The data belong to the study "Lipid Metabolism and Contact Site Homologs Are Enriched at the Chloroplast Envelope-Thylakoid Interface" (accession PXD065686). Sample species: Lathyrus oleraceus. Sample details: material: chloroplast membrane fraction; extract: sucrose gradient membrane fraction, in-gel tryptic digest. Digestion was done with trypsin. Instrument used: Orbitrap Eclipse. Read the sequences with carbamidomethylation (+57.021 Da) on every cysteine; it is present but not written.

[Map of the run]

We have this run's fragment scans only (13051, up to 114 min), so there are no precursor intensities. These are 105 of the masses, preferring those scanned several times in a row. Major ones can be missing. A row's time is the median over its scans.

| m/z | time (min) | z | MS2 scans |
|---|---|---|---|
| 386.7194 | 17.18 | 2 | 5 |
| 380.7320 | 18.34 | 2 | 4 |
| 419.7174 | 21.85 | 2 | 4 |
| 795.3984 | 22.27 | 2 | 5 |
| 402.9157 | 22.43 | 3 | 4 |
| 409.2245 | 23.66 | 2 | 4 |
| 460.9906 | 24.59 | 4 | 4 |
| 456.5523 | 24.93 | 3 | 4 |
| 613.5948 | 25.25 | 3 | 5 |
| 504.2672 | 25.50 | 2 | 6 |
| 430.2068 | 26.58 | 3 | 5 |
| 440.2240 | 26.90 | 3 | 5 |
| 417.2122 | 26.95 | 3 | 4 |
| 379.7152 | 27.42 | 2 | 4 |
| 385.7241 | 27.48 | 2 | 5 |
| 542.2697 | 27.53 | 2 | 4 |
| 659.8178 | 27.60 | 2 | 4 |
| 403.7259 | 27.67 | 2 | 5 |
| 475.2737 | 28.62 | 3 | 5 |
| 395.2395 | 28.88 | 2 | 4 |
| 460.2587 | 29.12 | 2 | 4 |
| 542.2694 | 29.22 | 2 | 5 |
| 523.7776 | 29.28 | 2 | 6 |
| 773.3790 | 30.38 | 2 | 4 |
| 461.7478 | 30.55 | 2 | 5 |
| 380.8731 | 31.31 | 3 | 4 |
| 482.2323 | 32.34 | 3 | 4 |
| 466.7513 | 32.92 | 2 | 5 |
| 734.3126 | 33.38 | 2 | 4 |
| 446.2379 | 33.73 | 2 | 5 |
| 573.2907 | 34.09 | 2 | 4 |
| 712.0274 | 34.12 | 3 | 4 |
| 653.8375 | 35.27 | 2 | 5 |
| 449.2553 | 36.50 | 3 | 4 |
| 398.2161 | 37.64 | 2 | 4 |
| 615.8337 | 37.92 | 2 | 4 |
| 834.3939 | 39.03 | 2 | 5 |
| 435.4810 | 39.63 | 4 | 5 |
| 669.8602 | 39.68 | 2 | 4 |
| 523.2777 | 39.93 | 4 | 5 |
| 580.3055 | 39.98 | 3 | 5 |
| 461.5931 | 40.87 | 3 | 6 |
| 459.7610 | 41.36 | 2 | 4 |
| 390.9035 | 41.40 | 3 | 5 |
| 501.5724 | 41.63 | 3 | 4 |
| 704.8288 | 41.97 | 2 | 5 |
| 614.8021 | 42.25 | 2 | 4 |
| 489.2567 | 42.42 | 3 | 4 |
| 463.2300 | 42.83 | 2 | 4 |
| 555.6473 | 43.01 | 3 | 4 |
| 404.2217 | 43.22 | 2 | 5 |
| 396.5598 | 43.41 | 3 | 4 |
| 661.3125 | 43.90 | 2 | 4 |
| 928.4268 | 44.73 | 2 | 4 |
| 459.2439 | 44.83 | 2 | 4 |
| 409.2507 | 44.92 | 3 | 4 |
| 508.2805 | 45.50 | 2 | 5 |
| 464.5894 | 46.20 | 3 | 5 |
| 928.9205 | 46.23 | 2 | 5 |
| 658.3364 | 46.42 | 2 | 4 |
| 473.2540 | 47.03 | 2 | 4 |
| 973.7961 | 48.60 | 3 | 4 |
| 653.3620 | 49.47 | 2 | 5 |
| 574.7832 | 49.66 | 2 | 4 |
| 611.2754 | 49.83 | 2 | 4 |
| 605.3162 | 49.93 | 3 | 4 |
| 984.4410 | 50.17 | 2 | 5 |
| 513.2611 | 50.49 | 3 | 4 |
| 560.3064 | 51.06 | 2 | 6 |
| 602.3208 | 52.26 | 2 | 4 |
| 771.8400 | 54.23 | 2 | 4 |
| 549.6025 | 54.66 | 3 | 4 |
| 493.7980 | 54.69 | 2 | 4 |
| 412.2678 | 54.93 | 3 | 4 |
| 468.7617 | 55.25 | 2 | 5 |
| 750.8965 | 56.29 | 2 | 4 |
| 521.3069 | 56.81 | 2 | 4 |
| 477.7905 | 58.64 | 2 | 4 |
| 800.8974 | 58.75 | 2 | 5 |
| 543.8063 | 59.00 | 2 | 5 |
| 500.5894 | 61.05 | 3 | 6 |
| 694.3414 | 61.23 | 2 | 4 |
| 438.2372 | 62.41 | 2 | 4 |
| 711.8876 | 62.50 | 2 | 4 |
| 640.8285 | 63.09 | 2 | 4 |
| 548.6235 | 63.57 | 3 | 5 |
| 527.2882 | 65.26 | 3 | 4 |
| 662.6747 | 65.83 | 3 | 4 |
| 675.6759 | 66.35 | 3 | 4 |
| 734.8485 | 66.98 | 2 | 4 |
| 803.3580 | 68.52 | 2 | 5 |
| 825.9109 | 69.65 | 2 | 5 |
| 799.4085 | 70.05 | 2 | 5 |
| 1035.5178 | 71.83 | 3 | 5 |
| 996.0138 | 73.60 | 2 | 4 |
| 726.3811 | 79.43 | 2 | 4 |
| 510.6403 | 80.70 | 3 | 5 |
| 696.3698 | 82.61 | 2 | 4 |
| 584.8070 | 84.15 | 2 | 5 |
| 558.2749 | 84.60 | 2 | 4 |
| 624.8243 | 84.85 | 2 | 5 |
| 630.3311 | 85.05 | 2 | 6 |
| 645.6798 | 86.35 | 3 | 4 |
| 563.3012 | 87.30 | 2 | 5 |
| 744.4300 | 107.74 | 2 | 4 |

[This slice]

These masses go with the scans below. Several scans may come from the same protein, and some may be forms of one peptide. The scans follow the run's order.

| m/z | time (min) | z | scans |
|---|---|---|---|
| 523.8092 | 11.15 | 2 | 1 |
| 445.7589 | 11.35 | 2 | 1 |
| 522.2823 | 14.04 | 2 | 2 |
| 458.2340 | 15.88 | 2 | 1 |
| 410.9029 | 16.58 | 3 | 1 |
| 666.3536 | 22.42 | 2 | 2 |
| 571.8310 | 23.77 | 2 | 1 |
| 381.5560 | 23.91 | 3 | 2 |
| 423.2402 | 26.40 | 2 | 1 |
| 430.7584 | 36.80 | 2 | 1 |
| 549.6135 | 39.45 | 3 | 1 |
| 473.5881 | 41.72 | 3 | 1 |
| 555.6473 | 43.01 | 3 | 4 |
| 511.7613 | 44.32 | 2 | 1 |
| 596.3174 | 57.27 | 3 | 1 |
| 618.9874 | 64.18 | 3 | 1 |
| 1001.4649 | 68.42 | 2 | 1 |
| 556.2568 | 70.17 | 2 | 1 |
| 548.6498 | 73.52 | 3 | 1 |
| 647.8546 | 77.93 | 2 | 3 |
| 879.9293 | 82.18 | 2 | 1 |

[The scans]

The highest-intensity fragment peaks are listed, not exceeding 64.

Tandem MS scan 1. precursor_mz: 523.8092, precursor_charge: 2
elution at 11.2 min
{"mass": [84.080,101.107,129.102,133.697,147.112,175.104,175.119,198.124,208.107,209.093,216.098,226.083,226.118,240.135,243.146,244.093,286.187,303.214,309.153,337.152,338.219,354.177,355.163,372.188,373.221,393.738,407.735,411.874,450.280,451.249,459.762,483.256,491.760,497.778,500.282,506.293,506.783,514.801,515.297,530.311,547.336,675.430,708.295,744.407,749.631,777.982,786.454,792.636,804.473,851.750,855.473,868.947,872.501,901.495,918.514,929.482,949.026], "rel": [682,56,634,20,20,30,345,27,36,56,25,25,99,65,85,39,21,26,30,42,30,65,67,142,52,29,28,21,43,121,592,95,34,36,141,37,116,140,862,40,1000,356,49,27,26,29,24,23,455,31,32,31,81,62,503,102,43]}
Peak annotations:
175.12,y1 +R
303.21,y2 +K
450.28,y3 +F
547.34,y4 +P
675.43,y5 +K
338.22,y5++
804.47,y6 +E
918.51,y7 +N
459.76,y7++
243.15,b2 +KN
372.19,b3 +E
500.28,b4 +K
744.41,b6 +PF
872.50,b7 +K
286.19,y2-NH3
530.31,y4-NH3
393.74,y6-H2O++
901.50,y7-NH3
451.25,y7-NH3++
226.12,b2-NH3
354.18,b3-H2O
355.16,b3-NH3
483.26,b4-NH3
855.47,b7-NH3
101.11,a1
514.80,precursor-H2O++
515.30,precursor-NH3++
216.10,internal NE-CO
226.08,internal NE-H2O
244.09,internal NE
373.22,internal KPF
84.08,immonium K-NH3
Best hit: KNEKPFKR, 99%
Protein: GYF domain-containing protein (KIW84_076767, A0A9D4VXE0)

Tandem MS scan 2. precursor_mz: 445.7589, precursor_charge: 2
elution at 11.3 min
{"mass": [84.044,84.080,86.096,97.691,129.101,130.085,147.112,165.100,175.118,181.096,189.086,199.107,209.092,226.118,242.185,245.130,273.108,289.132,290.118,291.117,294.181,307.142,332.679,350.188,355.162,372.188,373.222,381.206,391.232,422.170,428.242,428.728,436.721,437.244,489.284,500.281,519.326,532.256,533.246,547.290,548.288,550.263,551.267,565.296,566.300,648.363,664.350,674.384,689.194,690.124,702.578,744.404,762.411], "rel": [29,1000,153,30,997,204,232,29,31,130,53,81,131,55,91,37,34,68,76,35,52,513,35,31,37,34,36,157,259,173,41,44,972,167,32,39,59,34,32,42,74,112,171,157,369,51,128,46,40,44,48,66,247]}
Compared with scan 1, this peptide measures about 156.10 Da lighter. Recurring here: that scan's b3, b4 and b6. Shifted by that mass: that scan's y2 to 147.11 (y1 here), y3 to 294.18 (y2 here), y4 to 391.23 (y3 here), y5 to 519.33 (y4 here), y6 to 648.36 (y5 here).
Peak annotations:
147.11,y1 +K
294.18,y2 +F
391.23,y3 +P
519.33,y4 +K
648.36,y5 +E
762.41,y6 +N
372.19,b3 +KNE
500.28,b4 +K
744.40,b6 +PF
129.10,y1-H2O
130.09,y1-NH3
373.22,y3-H2O
226.12,b2-NH3
355.16,b3-NH3
437.24,precursor-NH3++
84.04,immonium E-H2O
84.08,immonium K-NH3
Best hit: KNEKPFK, 99%
Protein: GYF domain-containing protein (KIW84_076767, A0A9D4VXE0)

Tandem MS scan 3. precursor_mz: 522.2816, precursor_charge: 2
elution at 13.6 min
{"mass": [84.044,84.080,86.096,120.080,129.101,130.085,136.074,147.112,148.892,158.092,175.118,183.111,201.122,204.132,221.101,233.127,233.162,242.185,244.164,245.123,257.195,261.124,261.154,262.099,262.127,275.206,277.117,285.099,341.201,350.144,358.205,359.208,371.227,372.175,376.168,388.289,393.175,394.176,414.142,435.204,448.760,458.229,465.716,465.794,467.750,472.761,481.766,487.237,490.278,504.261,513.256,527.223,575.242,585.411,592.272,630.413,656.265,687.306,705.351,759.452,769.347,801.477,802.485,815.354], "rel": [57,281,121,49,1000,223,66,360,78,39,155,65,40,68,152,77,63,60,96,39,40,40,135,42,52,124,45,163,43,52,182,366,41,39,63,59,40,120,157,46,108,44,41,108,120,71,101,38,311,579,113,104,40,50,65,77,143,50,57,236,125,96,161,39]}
Peak annotations:
147.11,y1 +K
275.21,y2 +K
388.29,y3 +L
630.41,y5 +IE
759.45,y6 +E
448.76,y7++ +H
285.10,b2 +M[+15.9949]H
414.14,b3 +E
527.22,b4 +I
656.27,b5 +E
769.35,b6 +L
129.10,y1-H2O
130.09,y1-NH3
257.20,y2-H2O
371.23,y6-H2O++
221.10,b2-CH4SO
350.14,b3-CH4SO
592.27,b5-CH4SO
705.35,b6-CH4SO
376.17,b6-H2O++
490.28,precursor-CH4SO++
372.18,internal EIE
84.04,immonium E-H2O
84.08,immonium K-NH3
86.10,immonium L/I
Best hit: M[+15.9949]HEIELKK, 99%
Protein: GYF domain-containing protein (KIW84_076767, A0A9D4VXE0)

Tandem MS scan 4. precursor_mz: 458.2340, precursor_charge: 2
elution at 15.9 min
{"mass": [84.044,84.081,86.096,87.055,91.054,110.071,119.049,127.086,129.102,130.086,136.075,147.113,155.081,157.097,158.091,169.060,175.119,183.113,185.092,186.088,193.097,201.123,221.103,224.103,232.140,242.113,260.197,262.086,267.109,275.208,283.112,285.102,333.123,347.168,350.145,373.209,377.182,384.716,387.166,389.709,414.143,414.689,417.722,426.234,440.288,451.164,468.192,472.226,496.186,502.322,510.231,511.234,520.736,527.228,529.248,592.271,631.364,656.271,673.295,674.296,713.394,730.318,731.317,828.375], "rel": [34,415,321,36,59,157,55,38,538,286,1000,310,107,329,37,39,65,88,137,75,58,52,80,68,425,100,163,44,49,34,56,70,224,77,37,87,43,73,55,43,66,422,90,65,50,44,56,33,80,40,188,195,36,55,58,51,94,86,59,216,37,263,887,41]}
Relative to scan 3, the neutral mass is about 128.10 Da lighter. Shared peaks include that scan's b2, b3, b4, b5 and y1. Shifted by that mass, divided by the ion's charge: scan 3's y3 to 260.20 (y2 here), y5 to 502.32 (y4 here), y6 to 631.36 (y5 here), y7++ to 384.72 (y6++ here).
Peak annotations:
147.11,y1 +K
260.20,y2 +L
502.32,y4 +IE
631.36,y5 +E
384.72,y6++ +H
285.10,b2 +M[+15.9949]H
414.14,b3 +E
527.23,b4 +I
656.27,b5 +E
129.10,y1-H2O
130.09,y1-NH3
221.10,b2-CH4SO
350.15,b3-CH4SO
592.27,b5-CH4SO
426.23,precursor-CH4SO++
84.04,immonium E-H2O
84.08,immonium K-NH3
86.10,immonium L/I
110.07,immonium H
Best hit: M[+15.9949]HEIELK, 99%
Protein: GYF domain-containing protein (KIW84_076767, A0A9D4VXE0)
Probable second peptide in the scan: SPGYYDGR (2+), giving y1 175.12, b2 185.09, y2 232.14, b3 242.11, y3 347.17, y4 510.23, y5 673.30, y6 730.32

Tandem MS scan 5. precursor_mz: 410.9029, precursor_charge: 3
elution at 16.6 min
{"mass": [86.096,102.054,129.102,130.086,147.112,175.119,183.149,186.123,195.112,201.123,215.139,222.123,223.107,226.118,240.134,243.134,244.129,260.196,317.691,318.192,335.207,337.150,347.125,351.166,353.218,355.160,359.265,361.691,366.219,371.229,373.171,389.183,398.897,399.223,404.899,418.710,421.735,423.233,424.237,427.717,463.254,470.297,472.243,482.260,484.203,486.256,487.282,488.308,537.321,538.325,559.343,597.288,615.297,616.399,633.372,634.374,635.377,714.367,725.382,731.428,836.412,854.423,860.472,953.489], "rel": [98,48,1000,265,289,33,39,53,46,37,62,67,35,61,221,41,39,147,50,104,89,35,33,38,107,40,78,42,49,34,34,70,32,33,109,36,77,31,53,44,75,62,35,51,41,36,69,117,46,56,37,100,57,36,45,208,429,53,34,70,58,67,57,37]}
Peak annotations:
147.11,y1 +K
260.20,y2 +L
359.27,y3 +V
488.31,y4 +E
616.40,y5 +K
731.43,y6 +D
366.22,y6++
860.47,y7 +E
487.28,y8++ +L
371.23,b3 +EKL
615.30,b5 +ED
486.26,b8++ +KEV
129.10,y1-H2O
130.09,y1-NH3
470.30,y4-H2O
421.74,y7-H2O++
240.13,b2-H2O
353.22,b3-H2O
482.26,b4-H2O
597.29,b5-H2O
725.38,b6-H2O
854.42,b7-H2O
427.72,b7-H2O++
953.49,b8-H2O
102.05,a1
404.90,precursor-H2O+++
215.14,internal LE-CO
243.13,internal LE
244.13,internal DK
355.16,internal EDK-H2O
373.17,internal EDK
472.24,internal DKEV
86.10,immonium L/I
Best hit: EKLEDKEVLK, 99%
Protein: 30S ribosomal protein S31, chloroplastic (KIW84_076719, A0A9D4VYL0)

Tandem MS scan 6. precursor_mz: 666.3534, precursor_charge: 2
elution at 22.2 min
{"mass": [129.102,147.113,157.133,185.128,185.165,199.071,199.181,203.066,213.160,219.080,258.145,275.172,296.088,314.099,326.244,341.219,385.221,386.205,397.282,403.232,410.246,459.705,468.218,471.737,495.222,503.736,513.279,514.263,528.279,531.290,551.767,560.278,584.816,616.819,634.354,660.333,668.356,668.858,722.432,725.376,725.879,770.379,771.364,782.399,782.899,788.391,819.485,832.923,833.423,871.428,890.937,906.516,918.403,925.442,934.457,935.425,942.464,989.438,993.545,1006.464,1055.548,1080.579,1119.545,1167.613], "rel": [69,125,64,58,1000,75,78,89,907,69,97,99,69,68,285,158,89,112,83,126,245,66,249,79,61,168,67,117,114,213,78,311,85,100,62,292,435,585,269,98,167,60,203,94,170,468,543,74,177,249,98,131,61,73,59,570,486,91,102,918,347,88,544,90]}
Peak annotations:
147.11,y1 +K
275.17,y2 +Q
403.23,y3 +Q
531.29,y4 +Q
660.33,y5 +E
788.39,y6 +Q
935.43,y7 +M[+15.9949]
468.22,y7++
1006.46,y8 +A
503.74,y8++
1119.55,y9 +L
560.28,y9++
616.82,y10++ +L
213.16,b2 +VL
326.24,b3 +L
397.28,b4 +A
129.10,y1-H2O
258.15,y2-NH3
385.22,y3-H2O
386.21,y3-NH3
513.28,y4-H2O
514.26,y4-NH3
770.38,y6-H2O
771.36,y6-NH3
871.43,y7-CH4SO
918.40,y7-NH3
459.71,y7-NH3++
942.46,y8-CH4SO
989.44,y8-NH3
471.74,y8-CH4SO++
495.22,y8-NH3++
1055.55,y9-CH4SO
528.28,y9-CH4SO++
551.77,y9-NH3++
993.55,b9-CH4SO
185.17,a2
634.35,precursor-CH4SO++
157.13,internal LA-CO
185.13,internal LA
219.08,internal AM[+15.9949]
Best hit: VLLAM[+15.9949]QEQQQK, 99%
Protein: Transmembrane protein (KIW84_071498, A0A9D4ZTS6)

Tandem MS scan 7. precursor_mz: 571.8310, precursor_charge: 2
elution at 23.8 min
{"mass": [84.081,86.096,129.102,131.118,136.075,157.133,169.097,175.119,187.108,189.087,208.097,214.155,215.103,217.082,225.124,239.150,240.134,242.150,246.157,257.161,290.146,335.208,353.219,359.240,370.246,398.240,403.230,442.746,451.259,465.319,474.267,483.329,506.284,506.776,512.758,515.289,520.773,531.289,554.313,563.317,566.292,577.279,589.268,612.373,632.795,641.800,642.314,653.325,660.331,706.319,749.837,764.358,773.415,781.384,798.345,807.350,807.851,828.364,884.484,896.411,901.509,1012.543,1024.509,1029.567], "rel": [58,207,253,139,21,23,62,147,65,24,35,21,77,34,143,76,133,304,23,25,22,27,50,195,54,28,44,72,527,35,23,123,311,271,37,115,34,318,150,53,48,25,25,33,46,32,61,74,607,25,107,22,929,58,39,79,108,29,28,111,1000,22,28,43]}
Peak annotations:
175.12,y1 +R
246.16,y2 +A
359.24,y3 +L
474.27,y4 +D
531.29,y5 +G
660.33,y6 +E
773.42,y7 +L
901.51,y8 +K
451.26,y8++
1029.57,y9 +Q
515.29,y9++
242.15,b2 +IQ
370.25,b3 +K
483.33,b4 +L
612.37,b5 +E
884.48,y8-NH3
442.75,y8-NH3++
1012.54,y9-NH3
506.28,y9-H2O++
506.78,y9-NH3++
225.12,b2-NH3
353.22,b3-NH3
465.32,b4-H2O
214.16,a2
563.32,precursor-NH3++
257.16,internal QK
84.08,immonium K-NH3
86.10,immonium L/I
Best hit: IQKLEGDLAR, 99%
Protein: Transmembrane protein (KIW84_071498, A0A9D4ZTS6)

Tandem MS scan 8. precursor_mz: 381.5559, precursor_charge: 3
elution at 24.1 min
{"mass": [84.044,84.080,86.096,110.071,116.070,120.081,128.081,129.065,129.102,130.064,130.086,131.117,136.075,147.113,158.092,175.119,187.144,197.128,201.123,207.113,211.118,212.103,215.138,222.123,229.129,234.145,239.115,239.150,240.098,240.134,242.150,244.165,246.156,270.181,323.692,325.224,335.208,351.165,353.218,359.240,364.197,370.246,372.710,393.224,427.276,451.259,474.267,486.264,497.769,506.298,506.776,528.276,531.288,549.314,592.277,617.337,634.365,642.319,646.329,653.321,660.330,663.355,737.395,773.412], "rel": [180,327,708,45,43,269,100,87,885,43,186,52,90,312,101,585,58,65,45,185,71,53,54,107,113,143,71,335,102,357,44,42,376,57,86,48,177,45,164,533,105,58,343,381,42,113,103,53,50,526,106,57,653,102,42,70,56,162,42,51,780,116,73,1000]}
Same neutral mass as scan 7, in a different charge state and at about the same time. The peaks in common include scan 7's y1, y2, y3, y4, y5, y6, y7 and y8++.
Peak annotations:
175.12,y1 +R
246.16,y2 +A
359.24,y3 +L
474.27,y4 +D
531.29,y5 +G
660.33,y6 +E
773.41,y7 +L
451.26,y8++ +K
242.15,b2 +IQ
370.25,b3 +K
158.09,y1-NH3
229.13,y2-NH3
642.32,y6-H2O
506.78,y9-NH3++
353.22,b3-NH3
84.04,immonium E-H2O
84.08,immonium K-NH3
86.10,immonium L/I
Best hit: IQKLEGDLAR, 99%
Protein: Transmembrane protein (KIW84_071498, A0A9D4ZTS6)

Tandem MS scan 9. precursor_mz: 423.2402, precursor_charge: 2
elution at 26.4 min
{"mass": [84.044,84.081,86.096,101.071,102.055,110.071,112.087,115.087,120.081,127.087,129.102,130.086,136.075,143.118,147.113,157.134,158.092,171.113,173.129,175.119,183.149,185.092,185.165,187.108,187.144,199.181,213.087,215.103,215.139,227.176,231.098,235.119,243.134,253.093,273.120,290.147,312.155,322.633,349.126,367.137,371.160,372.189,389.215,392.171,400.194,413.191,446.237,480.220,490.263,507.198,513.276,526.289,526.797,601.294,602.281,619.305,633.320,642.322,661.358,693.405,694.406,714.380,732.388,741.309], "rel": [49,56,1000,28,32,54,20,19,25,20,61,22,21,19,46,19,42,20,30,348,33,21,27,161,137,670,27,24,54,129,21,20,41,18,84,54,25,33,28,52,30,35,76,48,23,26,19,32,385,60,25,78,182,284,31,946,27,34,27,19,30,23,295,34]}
Peak annotations:
175.12,y1 +R
290.15,y2 +D
389.22,y3 +V
490.26,y4 +T
619.31,y5 +E
732.39,y6 +L
227.18,b2 +LL
158.09,y1-NH3
273.12,y2-NH3
372.19,y3-NH3
601.29,y5-H2O
602.28,y5-NH3
714.38,y6-H2O
199.18,a2
187.11,internal VD-CO
213.09,internal ET-H2O
215.10,internal VD
215.14,internal LE-CO
231.10,internal ET
243.13,internal LE
84.04,immonium E-H2O
86.10,immonium L/I
102.06,immonium E
112.09,immonium R-NH3
Best hit: LLETVDR, 99%
Protein: Uncharacterized protein (KIW84_045338, A0A9D4XKH6)

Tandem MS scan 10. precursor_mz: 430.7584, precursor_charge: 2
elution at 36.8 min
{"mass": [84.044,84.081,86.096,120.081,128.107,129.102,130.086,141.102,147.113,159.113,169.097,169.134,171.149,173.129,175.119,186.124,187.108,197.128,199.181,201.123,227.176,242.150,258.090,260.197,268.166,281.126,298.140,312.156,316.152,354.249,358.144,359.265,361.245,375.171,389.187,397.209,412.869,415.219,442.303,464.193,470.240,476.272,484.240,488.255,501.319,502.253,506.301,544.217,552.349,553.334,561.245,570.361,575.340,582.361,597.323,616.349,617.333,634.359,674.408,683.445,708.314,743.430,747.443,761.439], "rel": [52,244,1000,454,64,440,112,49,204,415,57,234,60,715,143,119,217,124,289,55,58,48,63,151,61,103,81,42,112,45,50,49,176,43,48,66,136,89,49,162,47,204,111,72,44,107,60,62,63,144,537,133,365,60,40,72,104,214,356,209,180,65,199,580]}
Peak annotations:
147.11,y1 +K
260.20,y2 +I
361.25,y3 +T
476.27,y4 +D
575.34,y5 +V
674.41,y6 +V
761.44,y7 +S
187.11,b2 +VS
129.10,y1-H2O
130.09,y1-NH3
743.43,y7-H2O
169.10,b2-H2O
268.17,b3-H2O
159.11,a2
298.14,internal VDT-H2O
316.15,internal VDT
415.22,internal VVDT
84.08,immonium K-NH3
86.10,immonium L/I
Best hit: VSVVDTIK, 99%
Protein: Uncharacterized protein (KIW84_045338, A0A9D4XKH6)
Probable second peptide in the scan: SIGKPVFPCER (3+), giving y1 175.12, b2 201.12, y3 464.19, y4 561.25, b6 582.36, y5 708.31

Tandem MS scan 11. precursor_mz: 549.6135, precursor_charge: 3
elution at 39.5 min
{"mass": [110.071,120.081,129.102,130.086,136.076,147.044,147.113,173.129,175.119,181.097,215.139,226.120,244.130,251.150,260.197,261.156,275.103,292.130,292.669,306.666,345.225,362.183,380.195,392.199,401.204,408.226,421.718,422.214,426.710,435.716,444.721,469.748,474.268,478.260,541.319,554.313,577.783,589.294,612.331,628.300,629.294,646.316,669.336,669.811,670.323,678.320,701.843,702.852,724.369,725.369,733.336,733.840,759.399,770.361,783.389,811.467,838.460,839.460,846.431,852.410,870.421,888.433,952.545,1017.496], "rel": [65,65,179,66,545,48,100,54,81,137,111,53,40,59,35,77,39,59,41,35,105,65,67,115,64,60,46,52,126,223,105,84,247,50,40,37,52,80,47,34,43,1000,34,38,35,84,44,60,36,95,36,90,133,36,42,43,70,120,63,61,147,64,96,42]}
Peak annotations:
175.12,y1 +R
345.23,y3 +GI
474.27,y4 +E
589.29,y5 +D
646.32,y6 +G
759.40,y7 +I
846.43,y8 +S
1017.50,y10 +GN
577.78,y11++ +H
702.85,y13++ +HL
380.20,b3 +ELH
401.20,b7++
888.43,b8 +S
444.72,b8++
628.30,y6-H2O
629.29,y6-NH3
362.18,b3-H2O
612.33,b5-H2O
306.67,b5-H2O++
783.39,b7-H2O
392.20,b7-H2O++
870.42,b8-H2O
435.72,b8-H2O++
215.14,a2
251.15,internal LH
422.21,internal LHGN
110.07,immonium H
Best hit: ELHLHGNSIGDEGIR, 99%
Protein: Protein NLRC3 (KIW84_023345, A0A9D4YDX6)

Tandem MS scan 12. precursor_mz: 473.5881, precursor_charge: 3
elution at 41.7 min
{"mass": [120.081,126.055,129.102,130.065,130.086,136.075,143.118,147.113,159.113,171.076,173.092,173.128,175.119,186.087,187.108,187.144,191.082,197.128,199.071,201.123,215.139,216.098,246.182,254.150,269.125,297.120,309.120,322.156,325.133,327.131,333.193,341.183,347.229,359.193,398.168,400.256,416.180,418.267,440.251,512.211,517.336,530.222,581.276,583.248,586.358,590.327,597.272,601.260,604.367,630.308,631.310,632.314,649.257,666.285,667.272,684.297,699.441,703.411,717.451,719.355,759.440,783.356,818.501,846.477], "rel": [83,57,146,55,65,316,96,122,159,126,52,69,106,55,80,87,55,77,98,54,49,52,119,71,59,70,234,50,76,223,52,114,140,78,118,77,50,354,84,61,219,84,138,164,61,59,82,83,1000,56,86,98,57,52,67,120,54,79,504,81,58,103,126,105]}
Peak annotations:
147.11,y1 +K
246.18,y2 +V
347.23,y3 +T
418.27,y4 +A
517.34,y5 +V
604.37,y6 +S
717.45,y7 +L
818.50,y8 +T
416.18,b4
530.22,b5 +N
601.26,b6 +A
129.10,y1-H2O
130.09,y1-NH3
400.26,y4-H2O
201.12,y4-NH3++
586.36,y6-H2O
699.44,y7-H2O
199.07,b2-H2O
327.13,b3-H2O
398.17,b4-H2O
512.21,b5-H2O
583.25,b6-H2O
684.30,b7-H2O
159.11,internal SV-CO
173.09,internal AT
186.09,internal AN
187.11,internal SV
187.14,internal TL-CO
197.13,internal TL-H2O
215.14,internal TL
216.10,internal SQ
359.19,internal SVAT
Best hit: ESQANATLSVATVK, 99%
Protein: Protein NLRC3 (KIW84_023345, A0A9D4YDX6)

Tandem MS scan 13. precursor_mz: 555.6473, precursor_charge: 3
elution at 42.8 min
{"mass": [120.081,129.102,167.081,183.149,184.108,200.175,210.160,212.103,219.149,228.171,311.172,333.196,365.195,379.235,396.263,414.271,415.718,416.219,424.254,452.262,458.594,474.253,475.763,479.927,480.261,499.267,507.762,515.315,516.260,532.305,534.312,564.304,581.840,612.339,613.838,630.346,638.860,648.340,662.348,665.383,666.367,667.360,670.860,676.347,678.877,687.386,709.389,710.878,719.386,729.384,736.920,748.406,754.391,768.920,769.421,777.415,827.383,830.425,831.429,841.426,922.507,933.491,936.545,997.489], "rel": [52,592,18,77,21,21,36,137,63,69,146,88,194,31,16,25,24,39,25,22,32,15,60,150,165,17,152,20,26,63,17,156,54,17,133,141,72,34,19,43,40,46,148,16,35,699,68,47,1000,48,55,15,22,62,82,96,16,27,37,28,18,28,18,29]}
Peak annotations:
516.26,y4
729.38,y6 +GR
365.20,y6++
507.76,y9++ +GLD
564.30,y10++ +I
613.84,y11++ +V
670.86,y12++ +N
719.39,y13++ +P
479.93,y13+++
768.92,y14++ +V
228.17,b2 +KV
936.55,b9
452.26,y4-CH4SO
665.38,y6-CH4SO
333.20,y6-CH4SO++
827.38,y7-NH3
997.49,y9-NH3
475.76,y9-CH4SO++
532.31,y10-CH4SO++
581.84,y11-CH4SO++
638.86,y12-CH4SO++
662.35,y12-NH3++
687.39,y13-CH4SO++
710.88,y13-NH3++
736.92,y14-CH4SO++
210.16,b2-H2O
200.18,a2
534.31,precursor-CH4SO+++
311.17,internal VPN
424.25,internal PNVI
480.26,y13+++ iso1
769.42,y14++ iso1
Best hit: KVPNVIGLDGRPM[+15.9949]PR, 99%
Protein: GYF domain-containing protein (KIW84_076767, A0A9D4VXE0)

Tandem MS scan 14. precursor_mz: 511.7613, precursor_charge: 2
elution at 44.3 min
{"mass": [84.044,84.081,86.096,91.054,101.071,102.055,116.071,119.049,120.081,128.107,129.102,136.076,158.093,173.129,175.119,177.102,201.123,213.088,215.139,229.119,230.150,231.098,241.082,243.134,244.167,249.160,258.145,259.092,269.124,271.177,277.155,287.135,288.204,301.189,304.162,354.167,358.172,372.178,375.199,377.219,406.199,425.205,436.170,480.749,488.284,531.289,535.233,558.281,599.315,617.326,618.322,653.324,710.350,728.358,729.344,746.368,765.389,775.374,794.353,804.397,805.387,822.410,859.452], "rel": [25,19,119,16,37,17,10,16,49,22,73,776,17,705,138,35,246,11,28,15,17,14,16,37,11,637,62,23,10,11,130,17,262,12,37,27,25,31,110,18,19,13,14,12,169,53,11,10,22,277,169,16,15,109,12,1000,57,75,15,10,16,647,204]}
Peak annotations:
175.12,y1 +R
304.16,y2 +E
375.20,y3 +A
488.28,y4 +L
617.33,y5 +E
746.37,y6 +E
859.45,y7 +L
277.16,b2 +YL
406.20,b3 +E
158.09,y1-NH3
287.14,y2-NH3
358.17,y3-NH3
599.32,y5-H2O
728.36,y6-H2O
729.34,y6-NH3
249.16,a2
215.14,internal LE-CO
231.10,internal EE-CO
241.08,internal EE-H2O
243.13,internal LE
259.09,internal EE
354.17,internal LEE-H2O
372.18,internal LEE
84.04,immonium E-H2O
86.10,immonium L/I
102.06,immonium E
136.08,immonium Y
Best hit: YLEELAER, 99%
Protein: Inactive heme oxygenase 2 (KIW84_060302, A0A9D4W1Y8)
Probable second peptide in the scan: TVGFSGADIR (2+), giving b2 201.12, b3 258.15, y2 288.20, y5 531.29, y6 618.32, y7 765.39, y8 822.41

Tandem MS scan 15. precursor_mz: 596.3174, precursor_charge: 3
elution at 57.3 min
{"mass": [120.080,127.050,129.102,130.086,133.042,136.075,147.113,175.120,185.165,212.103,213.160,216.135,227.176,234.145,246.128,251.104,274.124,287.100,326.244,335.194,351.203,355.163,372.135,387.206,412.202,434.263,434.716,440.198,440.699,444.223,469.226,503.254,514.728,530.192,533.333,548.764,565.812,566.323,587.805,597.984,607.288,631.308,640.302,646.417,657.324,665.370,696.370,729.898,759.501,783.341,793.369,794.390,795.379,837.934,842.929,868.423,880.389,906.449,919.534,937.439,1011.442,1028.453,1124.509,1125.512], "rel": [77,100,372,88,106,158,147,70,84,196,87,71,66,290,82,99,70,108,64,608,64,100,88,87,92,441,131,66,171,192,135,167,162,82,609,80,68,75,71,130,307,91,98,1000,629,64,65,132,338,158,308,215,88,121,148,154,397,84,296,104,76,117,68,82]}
Peak annotations:
147.11,y1 +K
234.15,y2 +S
335.19,y3 +T
434.26,y4 +V
533.33,y5 +V
646.42,y6 +L
759.50,y7 +L
919.53,y8 +C
657.32,b6
868.42,b8 +PN
434.72,b8++
1028.45,b9 +C
514.73,b9++
129.10,y1-H2O
130.09,y1-NH3
216.14,y2-H2O
640.30,b6-NH3
1124.51,b10-NH3
185.17,internal LV-CO
212.10,internal NP
213.16,internal LV
227.18,internal LL
246.13,internal CL-CO
274.12,internal CL
326.24,internal LLV
372.14,internal PNC
387.21,internal CLL
133.04,immonium C(cam)
1125.51,b10-NH3 iso1
Best hit: GDIKENPNCLLVVTSK, 99%
Protein: Embryogenesis-associated protein emb8 (KIW84_075012, A0A9D4VTU9)

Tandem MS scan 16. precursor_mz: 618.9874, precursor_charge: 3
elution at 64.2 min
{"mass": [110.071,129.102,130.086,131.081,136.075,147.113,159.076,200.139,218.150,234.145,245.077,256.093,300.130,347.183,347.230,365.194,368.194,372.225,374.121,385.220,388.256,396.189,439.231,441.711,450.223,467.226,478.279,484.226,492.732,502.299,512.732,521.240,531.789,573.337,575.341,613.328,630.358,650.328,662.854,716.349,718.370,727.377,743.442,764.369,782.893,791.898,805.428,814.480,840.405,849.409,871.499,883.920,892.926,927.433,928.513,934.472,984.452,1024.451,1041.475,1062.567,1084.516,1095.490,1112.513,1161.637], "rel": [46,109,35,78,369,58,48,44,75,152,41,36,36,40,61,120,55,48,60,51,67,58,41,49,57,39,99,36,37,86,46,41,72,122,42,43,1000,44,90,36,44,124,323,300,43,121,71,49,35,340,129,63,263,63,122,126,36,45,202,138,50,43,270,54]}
Peak annotations:
147.11,y1 +K
218.15,y2 +A
388.26,y4 +GL
502.30,y5 +N
573.34,y6 +A
630.36,y7 +G
743.44,y8 +L
372.23,y8++
814.48,y9 +A
871.50,y10 +G
365.19,b3 +NIH
478.28,b4 +L
650.33,b6 +N[+0.9840]G
764.37,b7 +N
927.43,b8 +Y
984.45,b9 +G
492.73,b9++
1041.48,b10 +G
521.24,b10++
1112.51,b11 +A
129.10,y1-H2O
130.09,y1-NH3
613.33,y7-NH3
347.18,b3-H2O
1024.45,b10-NH3
512.73,b10-NH3++
1095.49,b11-NH3
200.14,a2
1084.52,a11
300.13,internal GANG
110.07,immonium H
136.08,immonium Y
Best hit: NIHLN[+0.9840]GNYGGALGANGLAK, 95%
Protein: Protein NLRC3 (KIW84_023345, A0A9D4YDX6)

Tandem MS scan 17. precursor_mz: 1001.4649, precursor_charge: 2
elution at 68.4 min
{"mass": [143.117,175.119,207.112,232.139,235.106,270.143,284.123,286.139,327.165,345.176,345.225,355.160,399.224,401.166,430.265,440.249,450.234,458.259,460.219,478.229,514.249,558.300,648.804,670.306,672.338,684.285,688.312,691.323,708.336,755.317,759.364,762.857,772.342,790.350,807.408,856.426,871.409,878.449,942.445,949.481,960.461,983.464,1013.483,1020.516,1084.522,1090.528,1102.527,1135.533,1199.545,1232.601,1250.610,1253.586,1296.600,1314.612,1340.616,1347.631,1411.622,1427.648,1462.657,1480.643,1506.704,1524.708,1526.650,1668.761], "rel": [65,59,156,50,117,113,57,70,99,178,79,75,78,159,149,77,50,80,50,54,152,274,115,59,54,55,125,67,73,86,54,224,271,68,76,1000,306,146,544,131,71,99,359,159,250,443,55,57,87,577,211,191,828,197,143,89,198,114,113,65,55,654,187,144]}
Peak annotations:
175.12,y1 +R
558.30,y5
672.34,y6 +N
856.43,y8 +PS
1090.53,y10 +SF
1253.59,y11 +Y
1340.62,y12 +S
1427.65,y13 +S
1524.71,y14 +P
762.86,y14++
1668.76,y16 +GS
235.11,b2 +SF
478.23,b5 +VGS
1506.70,y14-H2O
460.22,b5-H2O
207.11,a2
450.23,a5
Best hit: SFVGSPSSYSFPSNPSQAR, 99%
Protein: PRA1 family protein (KIW84_056754, A0A9D5ALK2)

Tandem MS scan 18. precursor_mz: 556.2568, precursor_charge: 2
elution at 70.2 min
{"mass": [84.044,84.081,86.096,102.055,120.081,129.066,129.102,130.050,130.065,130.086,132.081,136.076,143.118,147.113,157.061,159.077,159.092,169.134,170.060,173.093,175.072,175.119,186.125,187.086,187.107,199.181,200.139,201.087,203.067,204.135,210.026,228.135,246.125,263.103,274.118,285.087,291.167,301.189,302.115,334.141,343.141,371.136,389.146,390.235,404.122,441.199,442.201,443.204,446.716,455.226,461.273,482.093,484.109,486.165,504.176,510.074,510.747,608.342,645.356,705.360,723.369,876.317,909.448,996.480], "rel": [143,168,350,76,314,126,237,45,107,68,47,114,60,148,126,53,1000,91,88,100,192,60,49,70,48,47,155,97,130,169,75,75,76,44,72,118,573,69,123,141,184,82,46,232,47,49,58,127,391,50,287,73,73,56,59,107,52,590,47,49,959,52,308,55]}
Peak annotations: nothing assigned
Best hit: unidentified

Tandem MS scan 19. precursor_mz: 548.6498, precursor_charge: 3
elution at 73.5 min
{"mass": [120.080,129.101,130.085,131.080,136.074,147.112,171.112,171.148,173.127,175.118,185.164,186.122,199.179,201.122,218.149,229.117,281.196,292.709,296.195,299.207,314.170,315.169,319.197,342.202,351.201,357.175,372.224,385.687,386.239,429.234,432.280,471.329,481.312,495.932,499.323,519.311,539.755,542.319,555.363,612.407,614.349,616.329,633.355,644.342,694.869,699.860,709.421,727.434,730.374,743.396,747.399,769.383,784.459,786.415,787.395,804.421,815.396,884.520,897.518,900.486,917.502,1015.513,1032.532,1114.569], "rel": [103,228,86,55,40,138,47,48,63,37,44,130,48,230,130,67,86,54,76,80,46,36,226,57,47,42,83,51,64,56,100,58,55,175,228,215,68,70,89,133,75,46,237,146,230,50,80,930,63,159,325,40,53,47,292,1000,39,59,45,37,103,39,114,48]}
Peak annotations:
147.11,y1 +K
218.15,y2 +A
319.20,y3 +T
432.28,y4 +L
519.31,y5 +S
633.36,y6 +N
747.40,y7 +N
804.42,y8 +G
917.50,y9 +I
1032.53,y10 +D
186.12,b2 +GK
299.21,b3 +L
386.24,b4 +S
499.32,b5 +L
612.41,b6 +L
727.43,b7 +D
129.10,y1-H2O
130.09,y1-NH3
201.12,y2-NH3
616.33,y6-NH3
730.37,y7-NH3
786.42,y8-H2O
787.40,y8-NH3
281.20,b3-H2O
481.31,b5-H2O
709.42,b7-H2O
471.33,a5
171.11,internal IG
229.12,internal LD
342.20,internal LLD
429.23,internal SLLD
Best hit: GKLSLLDIGNNSLTAK, 99%
Protein: Protein NLRC3 (KIW84_023345, A0A9D4YDX6)

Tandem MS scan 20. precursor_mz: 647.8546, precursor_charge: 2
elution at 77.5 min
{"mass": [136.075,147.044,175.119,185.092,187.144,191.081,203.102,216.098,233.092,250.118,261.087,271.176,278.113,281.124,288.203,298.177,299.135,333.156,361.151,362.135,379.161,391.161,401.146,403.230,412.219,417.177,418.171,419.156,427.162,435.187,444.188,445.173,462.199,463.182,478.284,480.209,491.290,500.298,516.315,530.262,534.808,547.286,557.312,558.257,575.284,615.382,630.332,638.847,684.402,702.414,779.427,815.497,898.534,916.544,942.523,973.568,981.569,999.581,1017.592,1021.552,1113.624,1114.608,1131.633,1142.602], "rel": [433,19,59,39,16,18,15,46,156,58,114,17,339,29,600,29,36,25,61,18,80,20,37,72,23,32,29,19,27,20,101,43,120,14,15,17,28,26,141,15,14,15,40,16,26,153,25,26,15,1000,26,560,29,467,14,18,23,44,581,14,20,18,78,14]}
Peak annotations:
175.12,y1 +R
288.20,y2 +L
403.23,y3 +D
516.32,y4 +L
615.38,y5 +V
702.41,y6 +S
815.50,y7 +I
916.54,y8 +T
1017.59,y9 +T
1131.63,y10 +N
278.11,b2 +YN
379.16,b3 +T
480.21,b4 +T
271.18,y2-NH3
684.40,y6-H2O
898.53,y8-H2O
999.58,y9-H2O
500.30,y9-H2O++
1113.62,y10-H2O
1114.61,y10-NH3
557.31,y10-H2O++
261.09,b2-NH3
361.15,b3-H2O
362.14,b3-NH3
462.20,b4-H2O
463.18,b4-NH3
575.28,b5-H2O
250.12,a2
638.85,precursor-H2O++
185.09,internal TT-H2O
203.10,internal TT
216.10,internal NT
136.08,immonium Y
Best hit: YNTTISVLDLR, 99%
Protein: Protein NLRC3 (KIW84_023345, A0A9D4YDX6)

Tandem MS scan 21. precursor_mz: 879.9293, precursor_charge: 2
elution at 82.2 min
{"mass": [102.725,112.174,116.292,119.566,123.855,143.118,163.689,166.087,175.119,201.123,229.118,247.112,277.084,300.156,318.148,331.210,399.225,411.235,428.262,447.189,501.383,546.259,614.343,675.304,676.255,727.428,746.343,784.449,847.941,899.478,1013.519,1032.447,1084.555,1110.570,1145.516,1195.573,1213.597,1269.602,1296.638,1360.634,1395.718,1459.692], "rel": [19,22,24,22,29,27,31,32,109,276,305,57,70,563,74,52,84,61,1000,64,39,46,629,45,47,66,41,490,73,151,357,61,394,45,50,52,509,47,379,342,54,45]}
Peak annotations:
175.12,y1 +R
331.21,y3 +GV
428.26,y4 +P
614.34,y5 +W
727.43,y6 +I
784.45,y7 +G
899.48,y8 +D
1013.52,y9 +N
1084.56,y10 +A
1213.60,y11 +E
1360.63,y12 +M[+15.9949]
1459.69,y13 +V
229.12,b2 +DL
300.16,b3 +A
399.23,b4 +V
546.26,b5 +M[+15.9949]
675.30,b6 +E
746.34,b7 +A
1145.52,b11
411.24,y4-NH3
1296.64,y12-CH4SO
201.12,a2
247.11,internal VM[+15.9949]
277.08,internal M[+15.9949]E
318.15,internal AVM[+15.9949]
447.19,internal AVM[+15.9949]E
Best hit: DLAVM[+15.9949]EANDGIWPGVR, 99%
Protein: GYF domain-containing protein (KIW84_076767, A0A9D4VXE0)

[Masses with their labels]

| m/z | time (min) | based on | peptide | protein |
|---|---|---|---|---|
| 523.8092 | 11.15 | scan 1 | KNEKPFKR | GYF domain-containing protein (A0A9D4VXE0) |
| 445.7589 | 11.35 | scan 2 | KNEKPFK | GYF domain-containing protein (A0A9D4VXE0) |
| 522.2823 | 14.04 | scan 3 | M[+15.9949]HEIELKK | GYF domain-containing protein (A0A9D4VXE0) |
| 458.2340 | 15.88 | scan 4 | M[+15.9949]HEIELK | GYF domain-containing protein (A0A9D4VXE0) |
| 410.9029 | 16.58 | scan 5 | EKLEDKEVLK | 30S ribosomal protein S31, chloroplastic (A0A9D4VYL0) |
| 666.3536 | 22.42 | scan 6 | VLLAM[+15.9949]QEQQQK | Transmembrane protein (A0A9D4ZTS6) |
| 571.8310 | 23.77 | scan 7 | IQKLEGDLAR | Transmembrane protein (A0A9D4ZTS6) |
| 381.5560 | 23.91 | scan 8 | IQKLEGDLAR | Transmembrane protein (A0A9D4ZTS6) |
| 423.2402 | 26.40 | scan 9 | LLETVDR | Uncharacterized protein (A0A9D4XKH6) |
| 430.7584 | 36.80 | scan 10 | VSVVDTIK | Uncharacterized protein (A0A9D4XKH6) |
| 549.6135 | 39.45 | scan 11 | ELHLHGNSIGDEGIR | Protein NLRC3 (A0A9D4YDX6) |
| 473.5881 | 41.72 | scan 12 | ESQANATLSVATVK | Protein NLRC3 (A0A9D4YDX6) |
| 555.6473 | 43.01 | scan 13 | KVPNVIGLDGRPM[+15.9949]PR | GYF domain-containing protein (A0A9D4VXE0) |
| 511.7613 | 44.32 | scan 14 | YLEELAER | Inactive heme oxygenase 2 (A0A9D4W1Y8) |
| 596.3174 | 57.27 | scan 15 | GDIKENPNCLLVVTSK | Embryogenesis-associated protein emb8 (A0A9D4VTU9) |
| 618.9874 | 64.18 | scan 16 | NIHLN[+0.9840]GNYGGALGANGLAK | Protein NLRC3 (A0A9D4YDX6) |
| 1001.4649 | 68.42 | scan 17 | SFVGSPSSYSFPSNPSQAR | PRA1 family protein (A0A9D5ALK2) |
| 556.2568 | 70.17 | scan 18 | unlabelled | - |
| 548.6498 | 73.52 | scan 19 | GKLSLLDIGNNSLTAK | Protein NLRC3 (A0A9D4YDX6) |
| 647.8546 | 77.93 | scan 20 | YNTTISVLDLR | Protein NLRC3 (A0A9D4YDX6) |
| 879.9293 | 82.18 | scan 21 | DLAVM[+15.9949]EANDGIWPGVR | GYF domain-containing protein (A0A9D4VXE0) |

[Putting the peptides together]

- Scans 1, 2, 3, 4, 13 and 21: 6 peptides of GYF domain-containing protein (KIW84_076767, A0A9D4VXE0). These scans cover residues 175-189, 197-211 and 377-392 of its 544 residues.
- Scans 6, 7 and 8: 2 peptides of Transmembrane protein (KIW84_071498, A0A9D4ZTS6). These scans cover residues 149-158 and 222-232 of its 262 residues.
- Scans 9 and 10: 2 peptides of Uncharacterized protein (KIW84_045338, A0A9D4XKH6). These scans cover residues 92-106 of its 248 residues.
- Scans 11, 12, 16, 19 and 20: 5 peptides of Protein NLRC3 (KIW84_023345, A0A9D4YDX6). These scans cover residues 79-92, 318-336, 346-360, 371-386 and 509-519 of its 609 residues.